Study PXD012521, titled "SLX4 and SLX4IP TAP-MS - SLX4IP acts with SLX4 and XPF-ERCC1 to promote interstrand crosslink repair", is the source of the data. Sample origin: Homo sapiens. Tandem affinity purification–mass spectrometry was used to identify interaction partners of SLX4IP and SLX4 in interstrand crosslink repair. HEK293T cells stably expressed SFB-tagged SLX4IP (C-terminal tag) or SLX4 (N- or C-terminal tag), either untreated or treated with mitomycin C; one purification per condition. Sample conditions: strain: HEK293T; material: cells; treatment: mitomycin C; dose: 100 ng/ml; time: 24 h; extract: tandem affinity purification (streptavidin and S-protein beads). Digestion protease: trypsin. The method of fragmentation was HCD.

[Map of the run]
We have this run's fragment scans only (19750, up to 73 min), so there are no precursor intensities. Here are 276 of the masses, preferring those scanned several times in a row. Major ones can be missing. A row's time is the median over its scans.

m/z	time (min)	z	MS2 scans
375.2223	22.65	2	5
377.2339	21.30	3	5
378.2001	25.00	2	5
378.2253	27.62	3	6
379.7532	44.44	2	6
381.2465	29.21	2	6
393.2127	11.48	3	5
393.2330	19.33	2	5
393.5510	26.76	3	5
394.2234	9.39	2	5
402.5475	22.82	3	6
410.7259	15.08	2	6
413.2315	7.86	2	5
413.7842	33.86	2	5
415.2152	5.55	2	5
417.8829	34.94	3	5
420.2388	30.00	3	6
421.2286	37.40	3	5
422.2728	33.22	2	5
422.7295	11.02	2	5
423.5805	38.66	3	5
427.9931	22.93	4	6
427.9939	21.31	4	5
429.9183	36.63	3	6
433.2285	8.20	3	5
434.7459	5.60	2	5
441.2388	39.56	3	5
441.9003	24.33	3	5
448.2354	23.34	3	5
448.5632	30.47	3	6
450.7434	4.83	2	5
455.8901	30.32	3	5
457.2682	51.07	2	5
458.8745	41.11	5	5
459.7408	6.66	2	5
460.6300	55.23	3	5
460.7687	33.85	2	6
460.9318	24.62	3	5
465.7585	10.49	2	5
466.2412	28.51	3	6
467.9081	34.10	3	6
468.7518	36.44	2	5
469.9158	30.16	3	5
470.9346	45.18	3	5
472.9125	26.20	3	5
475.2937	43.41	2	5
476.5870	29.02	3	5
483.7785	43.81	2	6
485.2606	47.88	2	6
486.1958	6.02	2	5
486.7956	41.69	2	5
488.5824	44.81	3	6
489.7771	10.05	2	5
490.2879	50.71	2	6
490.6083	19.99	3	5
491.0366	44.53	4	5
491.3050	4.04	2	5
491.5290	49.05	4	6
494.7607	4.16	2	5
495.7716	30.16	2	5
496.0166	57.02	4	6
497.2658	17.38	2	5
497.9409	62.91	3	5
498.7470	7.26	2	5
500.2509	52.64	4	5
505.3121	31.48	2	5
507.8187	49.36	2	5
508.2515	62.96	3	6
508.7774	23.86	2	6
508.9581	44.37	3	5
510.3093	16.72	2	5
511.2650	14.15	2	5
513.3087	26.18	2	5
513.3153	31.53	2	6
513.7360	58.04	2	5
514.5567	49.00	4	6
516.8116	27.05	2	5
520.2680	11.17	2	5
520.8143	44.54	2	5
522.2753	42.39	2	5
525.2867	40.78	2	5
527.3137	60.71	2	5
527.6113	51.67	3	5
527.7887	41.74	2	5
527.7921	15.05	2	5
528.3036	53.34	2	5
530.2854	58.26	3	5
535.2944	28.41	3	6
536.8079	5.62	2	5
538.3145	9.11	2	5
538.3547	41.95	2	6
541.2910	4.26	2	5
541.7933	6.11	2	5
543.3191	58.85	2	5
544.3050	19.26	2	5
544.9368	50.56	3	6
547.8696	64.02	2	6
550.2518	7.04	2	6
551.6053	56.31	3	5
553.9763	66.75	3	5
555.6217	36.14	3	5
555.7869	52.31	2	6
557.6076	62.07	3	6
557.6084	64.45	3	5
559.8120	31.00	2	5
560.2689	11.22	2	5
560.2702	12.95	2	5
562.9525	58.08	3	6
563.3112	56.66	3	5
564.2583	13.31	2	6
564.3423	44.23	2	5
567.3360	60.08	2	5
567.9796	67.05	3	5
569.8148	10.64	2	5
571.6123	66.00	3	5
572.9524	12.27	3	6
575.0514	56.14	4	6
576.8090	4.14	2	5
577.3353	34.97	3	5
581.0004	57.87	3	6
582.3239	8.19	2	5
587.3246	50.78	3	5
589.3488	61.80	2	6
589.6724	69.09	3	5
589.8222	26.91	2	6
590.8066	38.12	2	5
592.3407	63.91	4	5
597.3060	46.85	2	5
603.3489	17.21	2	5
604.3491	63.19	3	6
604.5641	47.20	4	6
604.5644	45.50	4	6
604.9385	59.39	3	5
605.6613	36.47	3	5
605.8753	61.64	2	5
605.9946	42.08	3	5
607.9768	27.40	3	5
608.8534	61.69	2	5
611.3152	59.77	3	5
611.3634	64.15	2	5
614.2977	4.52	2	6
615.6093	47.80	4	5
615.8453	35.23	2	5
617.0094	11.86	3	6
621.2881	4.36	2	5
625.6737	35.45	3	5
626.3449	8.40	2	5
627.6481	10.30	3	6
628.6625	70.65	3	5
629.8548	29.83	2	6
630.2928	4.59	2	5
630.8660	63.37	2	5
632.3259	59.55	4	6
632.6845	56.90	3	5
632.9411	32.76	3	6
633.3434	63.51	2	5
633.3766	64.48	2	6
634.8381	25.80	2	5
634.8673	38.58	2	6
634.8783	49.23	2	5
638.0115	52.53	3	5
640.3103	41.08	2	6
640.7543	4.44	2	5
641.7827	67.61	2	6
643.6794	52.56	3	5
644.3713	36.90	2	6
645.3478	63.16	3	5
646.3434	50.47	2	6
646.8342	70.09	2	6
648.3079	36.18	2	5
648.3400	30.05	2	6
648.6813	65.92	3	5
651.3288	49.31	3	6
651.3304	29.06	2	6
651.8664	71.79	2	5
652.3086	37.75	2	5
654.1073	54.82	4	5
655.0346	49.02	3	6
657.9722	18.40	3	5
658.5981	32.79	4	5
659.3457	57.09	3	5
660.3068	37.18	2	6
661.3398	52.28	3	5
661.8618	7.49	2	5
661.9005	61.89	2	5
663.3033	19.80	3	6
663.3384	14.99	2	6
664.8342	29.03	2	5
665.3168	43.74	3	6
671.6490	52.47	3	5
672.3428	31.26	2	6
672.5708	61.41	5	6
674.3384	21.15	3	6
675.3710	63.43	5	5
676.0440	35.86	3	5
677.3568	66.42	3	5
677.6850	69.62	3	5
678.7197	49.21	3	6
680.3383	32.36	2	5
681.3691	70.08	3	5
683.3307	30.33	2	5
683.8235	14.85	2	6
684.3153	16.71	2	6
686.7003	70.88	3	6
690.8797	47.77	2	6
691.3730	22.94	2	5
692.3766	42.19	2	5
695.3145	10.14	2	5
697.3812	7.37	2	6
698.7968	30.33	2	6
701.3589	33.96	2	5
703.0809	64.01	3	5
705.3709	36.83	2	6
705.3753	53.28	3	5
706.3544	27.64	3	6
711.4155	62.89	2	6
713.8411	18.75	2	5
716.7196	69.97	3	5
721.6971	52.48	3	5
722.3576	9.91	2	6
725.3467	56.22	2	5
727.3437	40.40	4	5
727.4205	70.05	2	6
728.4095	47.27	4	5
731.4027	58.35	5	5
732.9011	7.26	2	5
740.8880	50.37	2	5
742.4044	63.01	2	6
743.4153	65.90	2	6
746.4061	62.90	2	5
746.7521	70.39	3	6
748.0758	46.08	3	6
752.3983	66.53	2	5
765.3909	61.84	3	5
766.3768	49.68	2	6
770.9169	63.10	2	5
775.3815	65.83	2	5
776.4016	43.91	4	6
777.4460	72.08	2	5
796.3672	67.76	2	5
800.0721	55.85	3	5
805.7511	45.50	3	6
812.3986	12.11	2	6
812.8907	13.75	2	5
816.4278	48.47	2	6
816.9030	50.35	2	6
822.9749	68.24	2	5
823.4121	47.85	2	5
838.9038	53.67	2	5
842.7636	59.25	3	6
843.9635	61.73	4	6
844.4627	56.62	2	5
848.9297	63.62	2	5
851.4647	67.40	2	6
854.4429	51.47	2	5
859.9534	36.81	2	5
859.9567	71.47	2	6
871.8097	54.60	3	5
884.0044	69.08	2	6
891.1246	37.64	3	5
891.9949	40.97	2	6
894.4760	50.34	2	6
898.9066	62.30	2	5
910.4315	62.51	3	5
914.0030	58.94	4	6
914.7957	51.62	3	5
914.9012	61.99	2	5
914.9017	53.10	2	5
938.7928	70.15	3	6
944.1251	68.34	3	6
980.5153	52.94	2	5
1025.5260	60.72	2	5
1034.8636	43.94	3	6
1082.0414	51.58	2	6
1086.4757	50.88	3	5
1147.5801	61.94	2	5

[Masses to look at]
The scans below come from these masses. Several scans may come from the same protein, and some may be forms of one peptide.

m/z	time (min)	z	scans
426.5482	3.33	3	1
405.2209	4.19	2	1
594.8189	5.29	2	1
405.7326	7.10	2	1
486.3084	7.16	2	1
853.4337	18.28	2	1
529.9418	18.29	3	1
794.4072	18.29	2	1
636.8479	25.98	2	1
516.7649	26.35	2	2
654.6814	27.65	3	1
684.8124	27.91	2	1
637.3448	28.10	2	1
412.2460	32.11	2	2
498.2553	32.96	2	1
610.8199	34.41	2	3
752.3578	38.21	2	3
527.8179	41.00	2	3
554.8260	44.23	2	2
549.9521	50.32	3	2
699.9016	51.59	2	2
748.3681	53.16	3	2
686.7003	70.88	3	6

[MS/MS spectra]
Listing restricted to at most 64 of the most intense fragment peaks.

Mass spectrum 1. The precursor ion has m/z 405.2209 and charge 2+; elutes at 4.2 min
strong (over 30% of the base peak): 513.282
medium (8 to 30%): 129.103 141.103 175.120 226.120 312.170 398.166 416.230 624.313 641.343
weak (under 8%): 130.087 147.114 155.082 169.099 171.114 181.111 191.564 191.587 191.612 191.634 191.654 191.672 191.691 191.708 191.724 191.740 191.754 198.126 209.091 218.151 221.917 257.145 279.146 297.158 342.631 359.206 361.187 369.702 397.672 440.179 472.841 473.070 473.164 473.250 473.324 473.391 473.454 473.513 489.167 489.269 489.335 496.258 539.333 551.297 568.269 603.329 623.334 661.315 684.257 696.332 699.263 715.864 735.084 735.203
Suggested sequence: APQPGPSR
Chance of being right: 99%
Matched peaks: a2 at 141.103, int(PG) at 155.082, b2 at 169.099, y1 at 175.120, int(PQ-CO) at 198.126, int(PQ) at 226.120, y5^2 at 257.145, b3-H2O at 279.146, b3 at 297.158, y6-H2O^2 at 312.170, y3 at 359.206, y7-NH3^2 at 361.187, y7^2 at 369.702, y4 at 416.230, y5-NH3 at 496.258, y5 at 513.282, y6-H2O at 623.334, y6-NH3 at 624.313, y6 at 641.343

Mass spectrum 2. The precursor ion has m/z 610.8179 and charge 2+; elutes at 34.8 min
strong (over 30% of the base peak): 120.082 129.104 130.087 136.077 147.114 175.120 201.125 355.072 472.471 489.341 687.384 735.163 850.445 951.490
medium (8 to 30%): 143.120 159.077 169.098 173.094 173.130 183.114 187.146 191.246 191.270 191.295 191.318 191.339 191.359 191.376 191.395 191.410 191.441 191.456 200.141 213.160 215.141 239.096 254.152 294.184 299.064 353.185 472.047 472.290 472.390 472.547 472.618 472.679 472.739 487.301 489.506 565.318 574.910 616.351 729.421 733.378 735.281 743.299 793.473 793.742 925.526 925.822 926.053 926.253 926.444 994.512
Suggested sequence: not identified

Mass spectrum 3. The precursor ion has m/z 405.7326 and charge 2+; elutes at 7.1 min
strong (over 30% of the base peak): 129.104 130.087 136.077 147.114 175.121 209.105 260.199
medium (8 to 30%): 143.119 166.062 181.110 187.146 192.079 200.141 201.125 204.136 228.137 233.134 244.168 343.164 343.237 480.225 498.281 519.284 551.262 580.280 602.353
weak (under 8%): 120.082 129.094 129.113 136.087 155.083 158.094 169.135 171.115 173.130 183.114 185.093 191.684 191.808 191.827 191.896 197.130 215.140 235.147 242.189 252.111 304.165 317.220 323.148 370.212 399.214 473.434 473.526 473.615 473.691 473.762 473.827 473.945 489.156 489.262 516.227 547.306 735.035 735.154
Suggested sequence: AHNIDLK
Chance of being right: 90%
Matched peaks: y1-H2O at 129.104, y1-NH3 at 130.087, y1 at 147.114, a2 at 181.110, b2 at 209.105, y2-H2O at 242.189, y2 at 260.199, b3 at 323.148, int(NID) at 343.164, y6^2 at 370.212, int(HNID) at 480.225, b5 at 551.262, y5 at 602.353

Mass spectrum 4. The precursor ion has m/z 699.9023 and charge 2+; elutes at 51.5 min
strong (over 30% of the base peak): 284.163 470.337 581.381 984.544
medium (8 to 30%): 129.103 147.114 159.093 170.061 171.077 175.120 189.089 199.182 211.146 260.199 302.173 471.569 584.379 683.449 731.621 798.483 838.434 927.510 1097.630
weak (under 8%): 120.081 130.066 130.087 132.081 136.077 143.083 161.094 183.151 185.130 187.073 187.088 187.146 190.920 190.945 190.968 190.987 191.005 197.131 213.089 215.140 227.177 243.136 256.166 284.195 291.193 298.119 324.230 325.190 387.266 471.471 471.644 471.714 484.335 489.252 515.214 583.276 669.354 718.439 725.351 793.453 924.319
Suggested sequence: STLIGEDVNPLIK
Chance of being right: 99%
Matched peaks: y1-H2O at 129.103, y1-NH3 at 130.087, y1 at 147.114, a2 at 161.094, b2-H2O at 171.077, int(PL-CO) at 183.151, int(GE) at 187.073, int(TL-CO) at 187.146, b2 at 189.089, int(TL-H2O) at 197.131, int(LI-CO) at 199.182, int(PL) at 211.146, int(TL) at 215.140, int(LI) at 227.177, y2 at 260.199, b3-H2O at 284.163, b3 at 302.173, int(PLI) at 324.230, int(NPL) at 325.190, y4 at 470.337, y5 at 584.379, y6 at 683.449, y7 at 798.483, y9 at 984.544, y10 at 1097.630

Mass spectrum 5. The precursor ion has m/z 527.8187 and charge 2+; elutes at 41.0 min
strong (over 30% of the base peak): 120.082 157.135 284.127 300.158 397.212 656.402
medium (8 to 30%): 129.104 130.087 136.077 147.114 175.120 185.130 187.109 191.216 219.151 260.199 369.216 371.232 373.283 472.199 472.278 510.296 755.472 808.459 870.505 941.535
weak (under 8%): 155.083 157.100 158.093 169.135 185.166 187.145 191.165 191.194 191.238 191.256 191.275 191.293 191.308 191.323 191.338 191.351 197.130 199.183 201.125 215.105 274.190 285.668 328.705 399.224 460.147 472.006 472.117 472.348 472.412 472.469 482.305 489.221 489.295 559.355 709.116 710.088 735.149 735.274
Suggested sequence: LADVPGEILK
Chance of being right: 99%
Matched peaks: y1-H2O at 129.104, y1-NH3 at 130.087, y1 at 147.114, int(PG) at 155.083, a2 at 157.135, int(VP-CO) at 169.135, b2 at 185.130, int(DV-CO) at 187.109, int(VP) at 197.130, int(DV) at 215.105, y2 at 260.199, int(PGE) at 284.127, b3 at 300.158, y6^2 at 328.705, a4 at 371.232, y3 at 373.283, int(PGEI) at 397.212, b4 at 399.224, int(PGEIL) at 510.296, y5 at 559.355, y6 at 656.402, y7 at 755.472, y8 at 870.505, y9 at 941.535

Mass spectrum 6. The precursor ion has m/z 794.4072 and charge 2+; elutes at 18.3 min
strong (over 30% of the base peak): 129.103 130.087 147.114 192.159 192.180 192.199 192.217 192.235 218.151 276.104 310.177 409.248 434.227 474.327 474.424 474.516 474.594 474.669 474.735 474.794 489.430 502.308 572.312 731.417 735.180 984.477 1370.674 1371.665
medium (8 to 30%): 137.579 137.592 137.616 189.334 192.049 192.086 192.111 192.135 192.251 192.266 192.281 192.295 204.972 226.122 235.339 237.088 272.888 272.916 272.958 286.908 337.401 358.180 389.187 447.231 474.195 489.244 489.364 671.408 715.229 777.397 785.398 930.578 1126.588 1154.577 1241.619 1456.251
Suggested sequence: ATAPSVRGEDAVSEAK
Chance of being right: 90%
Matched peaks: y1-H2O at 129.103, y1-NH3 at 130.087, y1 at 147.114, y2 at 218.151, b3-H2O at 226.122, y4 at 434.227, precursor-H2O^2 at 785.398, b10 at 984.477, a12 at 1126.588, b12 at 1154.577, b13 at 1241.619

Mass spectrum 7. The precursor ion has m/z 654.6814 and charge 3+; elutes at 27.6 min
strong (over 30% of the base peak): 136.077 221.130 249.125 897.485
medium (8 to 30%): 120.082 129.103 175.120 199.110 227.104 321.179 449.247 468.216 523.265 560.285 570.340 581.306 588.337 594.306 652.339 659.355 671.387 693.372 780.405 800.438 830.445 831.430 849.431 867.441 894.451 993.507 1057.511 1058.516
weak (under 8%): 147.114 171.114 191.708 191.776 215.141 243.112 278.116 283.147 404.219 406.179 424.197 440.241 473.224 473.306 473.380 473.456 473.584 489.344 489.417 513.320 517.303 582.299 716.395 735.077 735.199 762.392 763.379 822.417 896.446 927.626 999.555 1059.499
Suggested sequence: ASAGHVAVSSPTPETGPLQR
Chance of being right: 99%
Matched peaks: y1 at 175.120, b5 at 424.197, y8-H2O^2 at 440.241, y8^2 at 449.247, y4 at 513.320, b6 at 523.265, y5 at 570.340, b7 at 594.306, y6 at 671.387, b8 at 693.372, b9-H2O at 762.392, b9 at 780.405, y7 at 800.438, b10-H2O at 849.431, b10 at 867.441, b19^2 at 894.451, y8 at 897.485
Likely co-fragmented peptide: TFYNQAIM(ox)SSK/2 at m/z 653.32, with y1 at 147.114, b2 at 249.125, y3 at 321.179, y4 at 468.216, y6 at 652.339, y9 at 1057.511

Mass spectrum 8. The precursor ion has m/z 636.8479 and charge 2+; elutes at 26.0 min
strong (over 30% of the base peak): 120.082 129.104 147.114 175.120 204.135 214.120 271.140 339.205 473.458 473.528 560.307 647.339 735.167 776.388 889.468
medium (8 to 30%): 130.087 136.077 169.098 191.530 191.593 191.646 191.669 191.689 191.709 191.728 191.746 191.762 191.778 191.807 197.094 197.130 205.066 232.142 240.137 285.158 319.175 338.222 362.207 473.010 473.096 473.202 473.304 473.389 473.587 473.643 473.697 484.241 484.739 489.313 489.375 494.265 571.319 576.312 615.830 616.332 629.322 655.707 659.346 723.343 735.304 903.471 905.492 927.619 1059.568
Suggested sequence: VNGILESPTGTGK
Chance of being right: 99%
Matched peaks: y1-H2O at 129.104, y1-NH3 at 130.087, y1 at 147.114, b2-NH3 at 197.094, y2 at 204.135, b2 at 214.120, b3 at 271.140, int(NGI) at 285.158, y4 at 362.207, y6 at 560.307, y7-H2O at 629.322, y7 at 647.339, y8 at 776.388, y9 at 889.468, y11 at 1059.568

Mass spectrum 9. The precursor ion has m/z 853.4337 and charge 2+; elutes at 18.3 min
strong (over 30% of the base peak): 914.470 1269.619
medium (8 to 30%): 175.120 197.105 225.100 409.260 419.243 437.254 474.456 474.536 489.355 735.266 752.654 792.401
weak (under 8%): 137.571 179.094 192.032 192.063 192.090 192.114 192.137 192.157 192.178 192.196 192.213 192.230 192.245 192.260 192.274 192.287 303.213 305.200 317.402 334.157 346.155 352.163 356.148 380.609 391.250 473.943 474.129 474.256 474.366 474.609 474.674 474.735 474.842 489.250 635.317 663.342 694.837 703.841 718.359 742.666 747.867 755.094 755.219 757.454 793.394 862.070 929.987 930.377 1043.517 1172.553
Suggested sequence: LVSHPEEPVAGAQTDR
Chance of being right: 90%
Matched peaks: y1 at 175.120, int(SH-CO) at 197.105, int(SH) at 225.100, int(PEE) at 356.148, a4 at 409.260, b4-H2O at 419.243, b4 at 437.254, y12^2 at 635.317, b6 at 663.342, y13-H2O^2 at 694.837, y13^2 at 703.841, y7 at 718.359, b7 at 792.401, y9 at 914.470, y10 at 1043.517, y11 at 1172.553, y12 at 1269.619

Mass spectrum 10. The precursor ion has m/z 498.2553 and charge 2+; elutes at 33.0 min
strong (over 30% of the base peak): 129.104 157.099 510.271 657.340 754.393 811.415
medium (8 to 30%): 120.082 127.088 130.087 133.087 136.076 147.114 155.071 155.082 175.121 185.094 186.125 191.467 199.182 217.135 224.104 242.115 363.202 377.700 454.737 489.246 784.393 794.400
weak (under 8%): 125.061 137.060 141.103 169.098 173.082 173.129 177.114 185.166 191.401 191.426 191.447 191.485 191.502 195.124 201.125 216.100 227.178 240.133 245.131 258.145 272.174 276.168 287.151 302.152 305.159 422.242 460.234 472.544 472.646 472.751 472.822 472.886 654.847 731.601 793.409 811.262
Suggested sequence: SPGPFFSTR
Chance of being right: 99%
Matched peaks: immonium F at 120.082, int(PG-CO) at 127.088, int(PG) at 155.082, a2 at 157.099, y1 at 175.121, b2 at 185.094, int(PF-CO) at 217.135, b3-H2O at 224.104, b3 at 242.115, int(PF) at 245.131, y2 at 276.168, int(GPF) at 302.152, y3 at 363.202, y6^2 at 377.700, y8^2 at 454.737, precursor-H2O^2 at 489.246, y4 at 510.271, y5 at 657.340, y6 at 754.393, y7-H2O at 793.409, y7 at 811.415

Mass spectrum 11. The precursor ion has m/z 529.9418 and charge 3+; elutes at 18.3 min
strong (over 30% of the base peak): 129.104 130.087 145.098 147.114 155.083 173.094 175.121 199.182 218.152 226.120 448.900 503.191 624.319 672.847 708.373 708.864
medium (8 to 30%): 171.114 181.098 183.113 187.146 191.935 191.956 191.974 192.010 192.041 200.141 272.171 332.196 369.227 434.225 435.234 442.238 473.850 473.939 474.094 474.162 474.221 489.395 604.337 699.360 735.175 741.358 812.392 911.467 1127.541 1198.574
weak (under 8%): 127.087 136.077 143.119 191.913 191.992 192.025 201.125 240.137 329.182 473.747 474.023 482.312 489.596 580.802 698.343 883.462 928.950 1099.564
The same neutral mass as scan 6, in a different charge state and at about the same time. Recurring here: scan 6's y1, y2 and y4.
Suggested sequence: ATAPSVRGEDAVSEAK
Chance of being right: 99%
Matched peaks: y1-H2O at 129.104, y1-NH3 at 130.087, int(AV-CO) at 143.119, a2 at 145.098, y1 at 147.114, b2-H2O at 155.083, int(AV) at 171.114, b2 at 173.094, y2-H2O at 200.141, y2-NH3 at 201.125, y2 at 218.152, b3-H2O at 226.120, y3-H2O at 329.182, y4 at 434.225, b9^2 at 435.234, y13^3 at 448.900, y11^2 at 580.802, y6 at 604.337, y12^2 at 624.319, y13^2 at 672.847, y14-H2O^2 at 699.360, y14^2 at 708.373

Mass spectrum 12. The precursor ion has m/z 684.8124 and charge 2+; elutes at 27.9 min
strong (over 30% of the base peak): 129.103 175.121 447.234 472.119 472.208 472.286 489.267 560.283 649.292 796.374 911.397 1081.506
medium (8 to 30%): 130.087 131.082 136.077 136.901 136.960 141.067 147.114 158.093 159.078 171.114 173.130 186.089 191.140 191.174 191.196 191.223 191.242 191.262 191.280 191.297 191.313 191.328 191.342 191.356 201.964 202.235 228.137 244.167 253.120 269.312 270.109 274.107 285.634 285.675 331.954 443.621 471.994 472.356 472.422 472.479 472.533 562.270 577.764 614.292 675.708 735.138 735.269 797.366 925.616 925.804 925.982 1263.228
Suggested sequence: ASEGLDFSDTNGR
Chance of being right: 99%
Matched peaks: a2 at 131.082, b2-H2O at 141.067, y1-NH3 at 158.093, b2 at 159.078, y1 at 175.121, b3-H2O at 270.109, int(SEG) at 274.107, y4 at 447.234, y5 at 562.270, y6 at 649.292, y7 at 796.374, y8 at 911.397, y10 at 1081.506

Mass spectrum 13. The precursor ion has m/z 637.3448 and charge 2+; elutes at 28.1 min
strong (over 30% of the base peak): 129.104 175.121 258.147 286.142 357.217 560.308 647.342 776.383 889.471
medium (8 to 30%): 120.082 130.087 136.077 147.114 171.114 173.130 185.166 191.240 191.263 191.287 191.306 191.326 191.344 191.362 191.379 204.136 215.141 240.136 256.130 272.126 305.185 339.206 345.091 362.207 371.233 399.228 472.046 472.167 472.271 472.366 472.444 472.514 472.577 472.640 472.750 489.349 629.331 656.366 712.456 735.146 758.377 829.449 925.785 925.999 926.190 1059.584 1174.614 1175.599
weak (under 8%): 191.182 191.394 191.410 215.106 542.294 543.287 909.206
Compared with scan 8, the neutral mass is about 0.99 Da heavier. The peaks in common include that scan's y1, y2, y4, y6, y7, y8, y9 and y11. Shifted by that mass: that scan's b3 to 272.126.
Suggested sequence: VN(deam)GILESPTGTGK
Chance of being right: 99%
Matched peaks: y1-H2O at 129.104, y1-NH3 at 130.087, y1 at 147.114, y2 at 204.136, b2 at 215.106, int(PTG) at 256.130, b3 at 272.126, int(N(deam)GI) at 286.142, y3 at 305.185, y4 at 362.207, int(N(deam)GIL) at 399.228, y6-H2O at 542.294, y6-NH3 at 543.287, y6 at 560.308, y7-H2O at 629.331, y7 at 647.342, y8-H2O at 758.377, y8 at 776.383, y9 at 889.471, y11 at 1059.584, y12 at 1174.614

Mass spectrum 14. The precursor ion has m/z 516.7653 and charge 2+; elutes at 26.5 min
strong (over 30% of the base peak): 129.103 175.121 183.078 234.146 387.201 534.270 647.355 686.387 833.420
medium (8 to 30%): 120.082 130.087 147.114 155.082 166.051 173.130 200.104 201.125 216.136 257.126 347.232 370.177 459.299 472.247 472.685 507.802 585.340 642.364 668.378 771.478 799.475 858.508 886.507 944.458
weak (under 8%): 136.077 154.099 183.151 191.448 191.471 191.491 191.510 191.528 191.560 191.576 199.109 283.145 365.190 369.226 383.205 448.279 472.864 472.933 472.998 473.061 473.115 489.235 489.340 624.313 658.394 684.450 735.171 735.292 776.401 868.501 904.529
Suggested sequence: AQGELFPDR
Chance of being right: 99%
Matched peaks: immonium F at 120.082, y1 at 175.121, b2-NH3 at 183.078, b2 at 200.104, b3 at 257.126, y3-NH3 at 370.177, y3 at 387.201, y4 at 534.270, y5 at 647.355, y6 at 776.401, y7 at 833.420, y8-NH3 at 944.458
Likely co-fragmented peptide: DRSILTLSK/2 at m/z 516.81, with y1 at 147.114, y2 at 234.146, y3 at 347.232, y4 at 448.279, b5 at 585.340, b6 at 686.387, b7 at 799.475, b8 at 886.507

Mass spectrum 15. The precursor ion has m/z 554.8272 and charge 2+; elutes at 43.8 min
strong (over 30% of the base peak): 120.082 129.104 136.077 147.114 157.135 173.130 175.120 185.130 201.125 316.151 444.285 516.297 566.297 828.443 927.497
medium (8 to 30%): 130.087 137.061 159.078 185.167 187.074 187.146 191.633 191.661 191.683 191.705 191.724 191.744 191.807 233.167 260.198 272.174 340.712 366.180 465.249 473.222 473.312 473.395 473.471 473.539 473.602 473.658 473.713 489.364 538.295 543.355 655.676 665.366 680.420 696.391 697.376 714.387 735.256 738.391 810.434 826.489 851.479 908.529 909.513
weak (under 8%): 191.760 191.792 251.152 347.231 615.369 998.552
Suggested sequence: SLDLHVPSLK
Chance of being right: 99%
Matched peaks: y1-H2O at 129.104, y1-NH3 at 130.087, y1 at 147.114, a2 at 173.130, b2 at 201.125, y2 at 260.198, b3 at 316.151, y6^2 at 340.712, y3 at 347.231, int(DLH) at 366.180, y4 at 444.285, int(DLHV) at 465.249, y5 at 543.355, b5 at 566.297, b6 at 665.366, y6 at 680.420, y8 at 908.529

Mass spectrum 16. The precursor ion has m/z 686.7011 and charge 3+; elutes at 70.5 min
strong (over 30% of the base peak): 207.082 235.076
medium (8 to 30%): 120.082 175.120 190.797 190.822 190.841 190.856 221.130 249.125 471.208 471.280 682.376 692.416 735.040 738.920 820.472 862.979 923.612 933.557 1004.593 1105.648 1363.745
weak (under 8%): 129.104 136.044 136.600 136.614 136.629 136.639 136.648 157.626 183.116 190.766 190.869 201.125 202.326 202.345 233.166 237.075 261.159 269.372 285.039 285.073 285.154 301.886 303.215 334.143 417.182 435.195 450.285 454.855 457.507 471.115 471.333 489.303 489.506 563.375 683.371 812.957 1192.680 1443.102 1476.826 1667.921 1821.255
Suggested sequence: M(diox)AVTFIGNSTAIQELFKR
Chance of being right: 85%
Matched peaks: immonium F at 120.082, a1 at 136.044, y1 at 175.120, int(VT-H2O) at 183.116, int(VT) at 201.125, a2 at 207.082, int(TF-CO) at 221.130, int(FI-CO) at 233.166, b2 at 235.076, int(TF) at 249.125, int(FI) at 261.159, y2 at 303.215, b3 at 334.143, b4-H2O at 417.182, b4 at 435.195, y3 at 450.285, y4 at 563.375, y12^2 at 682.376, y5 at 692.416, y13^2 at 738.920, y6 at 820.472, y15^2 at 862.979, y7 at 933.557, y8 at 1004.593, y9 at 1105.648, y10 at 1192.680, y12 at 1363.745, y13 at 1476.826

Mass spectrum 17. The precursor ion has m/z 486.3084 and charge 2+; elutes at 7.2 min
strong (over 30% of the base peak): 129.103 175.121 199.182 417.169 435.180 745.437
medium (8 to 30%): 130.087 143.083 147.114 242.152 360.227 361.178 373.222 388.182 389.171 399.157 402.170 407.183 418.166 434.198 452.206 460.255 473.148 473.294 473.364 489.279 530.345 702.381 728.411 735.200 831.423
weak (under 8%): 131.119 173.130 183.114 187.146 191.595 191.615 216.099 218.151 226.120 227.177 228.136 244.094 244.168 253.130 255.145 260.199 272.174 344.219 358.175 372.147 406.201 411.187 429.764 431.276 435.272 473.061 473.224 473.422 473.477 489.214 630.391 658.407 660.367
Suggested sequence: LISQVQKR
Chance of being right: 95%
Matched peaks: y1 at 175.121, a2 at 199.182, b2 at 227.177, y6^2 at 373.222, y7^2 at 429.764, y3 at 431.276, y4 at 530.345, y5 at 658.407, y6-NH3 at 728.411, y6 at 745.437

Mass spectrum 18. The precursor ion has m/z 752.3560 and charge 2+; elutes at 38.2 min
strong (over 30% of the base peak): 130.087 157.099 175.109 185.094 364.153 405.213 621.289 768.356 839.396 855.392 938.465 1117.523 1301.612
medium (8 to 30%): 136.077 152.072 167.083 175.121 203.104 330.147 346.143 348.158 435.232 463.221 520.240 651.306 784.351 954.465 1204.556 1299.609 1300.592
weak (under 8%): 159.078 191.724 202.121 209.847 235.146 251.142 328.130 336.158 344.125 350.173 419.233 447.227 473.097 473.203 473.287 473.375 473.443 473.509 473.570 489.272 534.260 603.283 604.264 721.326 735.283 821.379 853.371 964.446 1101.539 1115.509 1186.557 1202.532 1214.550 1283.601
Suggested sequence: TSPDPRQGEEETR with an M+2 precursor
Chance of being right: 40%
Matched peaks: y1 at 175.121, y3 at 405.213, y4 at 534.260, y9 at 1101.539

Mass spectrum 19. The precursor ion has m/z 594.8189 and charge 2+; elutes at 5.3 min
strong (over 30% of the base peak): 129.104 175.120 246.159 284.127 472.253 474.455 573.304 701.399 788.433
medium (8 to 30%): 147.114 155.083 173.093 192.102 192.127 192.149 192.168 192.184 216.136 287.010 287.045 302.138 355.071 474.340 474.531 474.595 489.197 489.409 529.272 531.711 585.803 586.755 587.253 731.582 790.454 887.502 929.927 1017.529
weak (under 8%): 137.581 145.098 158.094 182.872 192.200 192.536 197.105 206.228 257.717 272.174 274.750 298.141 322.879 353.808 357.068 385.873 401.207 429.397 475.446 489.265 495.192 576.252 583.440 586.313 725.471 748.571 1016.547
Suggested sequence: ATEVSKTPEAR
Chance of being right: 99%
Matched peaks: a2 at 145.098, b2-H2O at 155.083, y1-NH3 at 158.094, b2 at 173.093, y1 at 175.120, int(SK) at 216.136, y2 at 246.159, b3-H2O at 284.127, int(PEA) at 298.141, b3 at 302.138, b4 at 401.207, y4 at 472.253, y5 at 573.304, y6 at 701.399, y7 at 788.433, y8 at 887.502, y9 at 1016.547

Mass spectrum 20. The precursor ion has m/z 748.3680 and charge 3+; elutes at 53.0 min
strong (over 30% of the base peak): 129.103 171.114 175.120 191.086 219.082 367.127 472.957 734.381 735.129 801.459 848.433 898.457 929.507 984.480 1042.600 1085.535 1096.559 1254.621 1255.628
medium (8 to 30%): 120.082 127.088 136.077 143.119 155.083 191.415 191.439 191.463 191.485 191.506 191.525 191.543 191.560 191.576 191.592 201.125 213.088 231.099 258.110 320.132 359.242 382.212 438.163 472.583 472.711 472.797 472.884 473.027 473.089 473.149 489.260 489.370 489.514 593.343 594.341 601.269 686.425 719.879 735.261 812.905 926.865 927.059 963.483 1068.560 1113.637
Suggested sequence: M(ox)ATEVAADALGEEW(diox)KGYVVR
Chance of being right: 40%
Matched peaks: immonium Y at 136.077, b2-CH4SO at 155.083, y1 at 175.120, a2 at 191.086, b2 at 219.082, int(AAD) at 258.110, b3 at 320.132, y5 at 593.343, b6-H2O at 601.269, y12^2 at 719.879, y14^2 at 812.905, y15^2 at 848.433, y8 at 1068.560, y10 at 1254.621, y10 M+1 at 1255.628

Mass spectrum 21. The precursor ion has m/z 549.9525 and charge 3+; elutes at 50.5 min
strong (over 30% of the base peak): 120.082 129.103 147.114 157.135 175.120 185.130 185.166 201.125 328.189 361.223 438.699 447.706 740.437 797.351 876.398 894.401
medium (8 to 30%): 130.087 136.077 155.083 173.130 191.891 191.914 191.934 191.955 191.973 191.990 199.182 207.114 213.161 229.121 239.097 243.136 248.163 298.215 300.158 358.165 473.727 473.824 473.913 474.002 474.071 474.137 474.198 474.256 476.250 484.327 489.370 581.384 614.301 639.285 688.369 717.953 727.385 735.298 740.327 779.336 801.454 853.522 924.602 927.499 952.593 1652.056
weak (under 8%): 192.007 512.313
Suggested sequence: AILVDLEPGTM(diox)DSVR
Chance of being right: 90%
Matched peaks: int(PG) at 155.083, a2 at 157.135, y1 at 175.120, b2 at 185.130, int(LV-CO) at 185.166, int(DL-CO) at 201.125, int(LV) at 213.161, int(DL) at 229.121, int(LE) at 243.136, b3 at 298.215, int(LVD) at 328.189, int(DLE) at 358.165, y3 at 361.223, y8-H2O^2 at 438.699, y8^2 at 447.706, y4 at 476.250, b5 at 512.313, y5 at 639.285, y6 at 740.327, y7-H2O at 779.336, y7 at 797.351, y8-H2O at 876.398, y8 at 894.401

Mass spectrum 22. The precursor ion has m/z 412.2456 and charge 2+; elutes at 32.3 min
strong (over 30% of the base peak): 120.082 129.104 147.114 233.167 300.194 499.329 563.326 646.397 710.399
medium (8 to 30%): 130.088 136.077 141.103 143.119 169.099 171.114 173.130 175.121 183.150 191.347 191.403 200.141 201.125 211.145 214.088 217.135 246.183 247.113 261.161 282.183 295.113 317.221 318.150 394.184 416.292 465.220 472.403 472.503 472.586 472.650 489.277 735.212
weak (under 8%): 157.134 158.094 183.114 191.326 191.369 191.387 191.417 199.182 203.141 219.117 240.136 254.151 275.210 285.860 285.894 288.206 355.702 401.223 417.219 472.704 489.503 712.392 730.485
Suggested sequence: LFM(ox)VAVK
Chance of being right: 99%
Matched peaks: immonium F at 120.082, y1-H2O at 129.104, y1-NH3 at 130.088, int(VA-CO) at 143.119, y1 at 147.114, int(VA) at 171.114, int(M(ox)V-CO) at 219.117, a2 at 233.167, y2 at 246.183, int(M(ox)V) at 247.113, b2 at 261.161, int(FM(ox)) at 295.113, y3-NH3 at 300.194, y3 at 317.221, int(M(ox)VA) at 318.150, y6^2 at 355.702, int(FM(ox)V) at 394.184, y4 at 416.292, int(M(ox)VAV) at 417.219, int(FM(ox)VA) at 465.220, y5-CH4SO at 499.329, y5 at 563.326, y6-CH4SO at 646.397, y6 at 710.399

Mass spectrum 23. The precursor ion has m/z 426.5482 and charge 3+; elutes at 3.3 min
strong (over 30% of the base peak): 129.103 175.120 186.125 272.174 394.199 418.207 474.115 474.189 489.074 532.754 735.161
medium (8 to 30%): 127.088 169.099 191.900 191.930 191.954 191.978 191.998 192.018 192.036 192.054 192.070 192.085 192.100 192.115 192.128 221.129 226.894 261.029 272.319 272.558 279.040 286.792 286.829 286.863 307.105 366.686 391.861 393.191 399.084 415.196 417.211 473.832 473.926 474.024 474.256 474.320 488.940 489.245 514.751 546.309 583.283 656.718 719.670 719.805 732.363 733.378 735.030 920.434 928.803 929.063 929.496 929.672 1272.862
Suggested sequence: NVGSSTGEKNER
Chance of being right: 99%
Matched peaks: y1 at 175.120, a2 at 186.125, y6^2 at 366.686, y7^2 at 417.211, y3 at 418.207, y10^2 at 532.754, y4 at 546.309, y6 at 732.363, y8 at 920.434

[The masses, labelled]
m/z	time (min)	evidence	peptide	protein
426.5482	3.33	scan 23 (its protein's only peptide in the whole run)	NVGSSTGEKNER	SIRT1 (rests on one peptide)
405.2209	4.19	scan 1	APQPGPSR	RTEL1
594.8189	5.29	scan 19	ATEVSKTPEAR	MAGED2
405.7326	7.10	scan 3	AHNIDLK	RTEL1
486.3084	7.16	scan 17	LISQVQKR	NCAPD3
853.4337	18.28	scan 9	LVSHPEEPVAGAQTDR	RTEL1
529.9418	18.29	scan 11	ATAPSVRGEDAVSEAK	RTEL1
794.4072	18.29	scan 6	ATAPSVRGEDAVSEAK	RTEL1
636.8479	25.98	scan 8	VNGILESPTGTGK	RTEL1
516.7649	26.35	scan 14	AQGELFPDR	RTEL1
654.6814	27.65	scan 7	ASAGHVAVSSPTPETGPLQR	NCAPD3
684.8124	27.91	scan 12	ASEGLDFSDTNGR	RTEL1
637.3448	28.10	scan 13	VN(deam)GILESPTGTGK	RTEL1
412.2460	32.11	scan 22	LFM(ox)VAVK	RTEL1
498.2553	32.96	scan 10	SPGPFFSTR	RTEL1
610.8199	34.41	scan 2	not assigned	-
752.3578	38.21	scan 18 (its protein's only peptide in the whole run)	TSPDPRQGEEETR with an M+2 precursor (only a guess)	KNOP1, if the peptide is right (rests on one peptide)
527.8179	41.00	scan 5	LADVPGEILK	MSH3
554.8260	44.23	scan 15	SLDLHVPSLK	RTEL1
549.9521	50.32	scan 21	AILVDLEPGTM(diox)DSVR	TUBB (or a close relative)
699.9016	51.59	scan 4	STLIGEDVNPLIK	MSH3
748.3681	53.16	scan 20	M(ox)ATEVAADALGEEW(diox)KGYVVR (only a guess)	RPS6, if the peptide is right
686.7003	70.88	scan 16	M(diox)AVTFIGNSTAIQELFKR	TUBB

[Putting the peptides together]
- Scans 1, 3, 6, 8, 9, 10, 11, 12, 13, 14, 15 and 22: 10 peptides of Regulator of telomere elongation helicase 1 (RTEL1, Q9NZ71). These scans cover residues 36-48, 76-84, 237-243, 627-639, 763-787, 791-800, 880-895, 898-904 and 1163-1170 of its 1219 residues.
- Scans 4 and 5: 2 peptides of DNA mismatch repair protein Msh3 (MSH3, P20585). These scans cover residues 337-349 and 1075-1084 of its 1137 residues.
- Scans 7 and 17: 2 peptides of Condensin-2 complex subunit D3 (NCAPD3, P42695). These scans cover residues 1188-1195 and 1320-1339 of its 1498 residues.
- Scans 16 and 21: 2 peptides of Tubulin beta chain (TUBB, P07437). These scans cover residues 63-77 and 363-380 of its 444 residues. 1 of the peptides could also come from a close relative.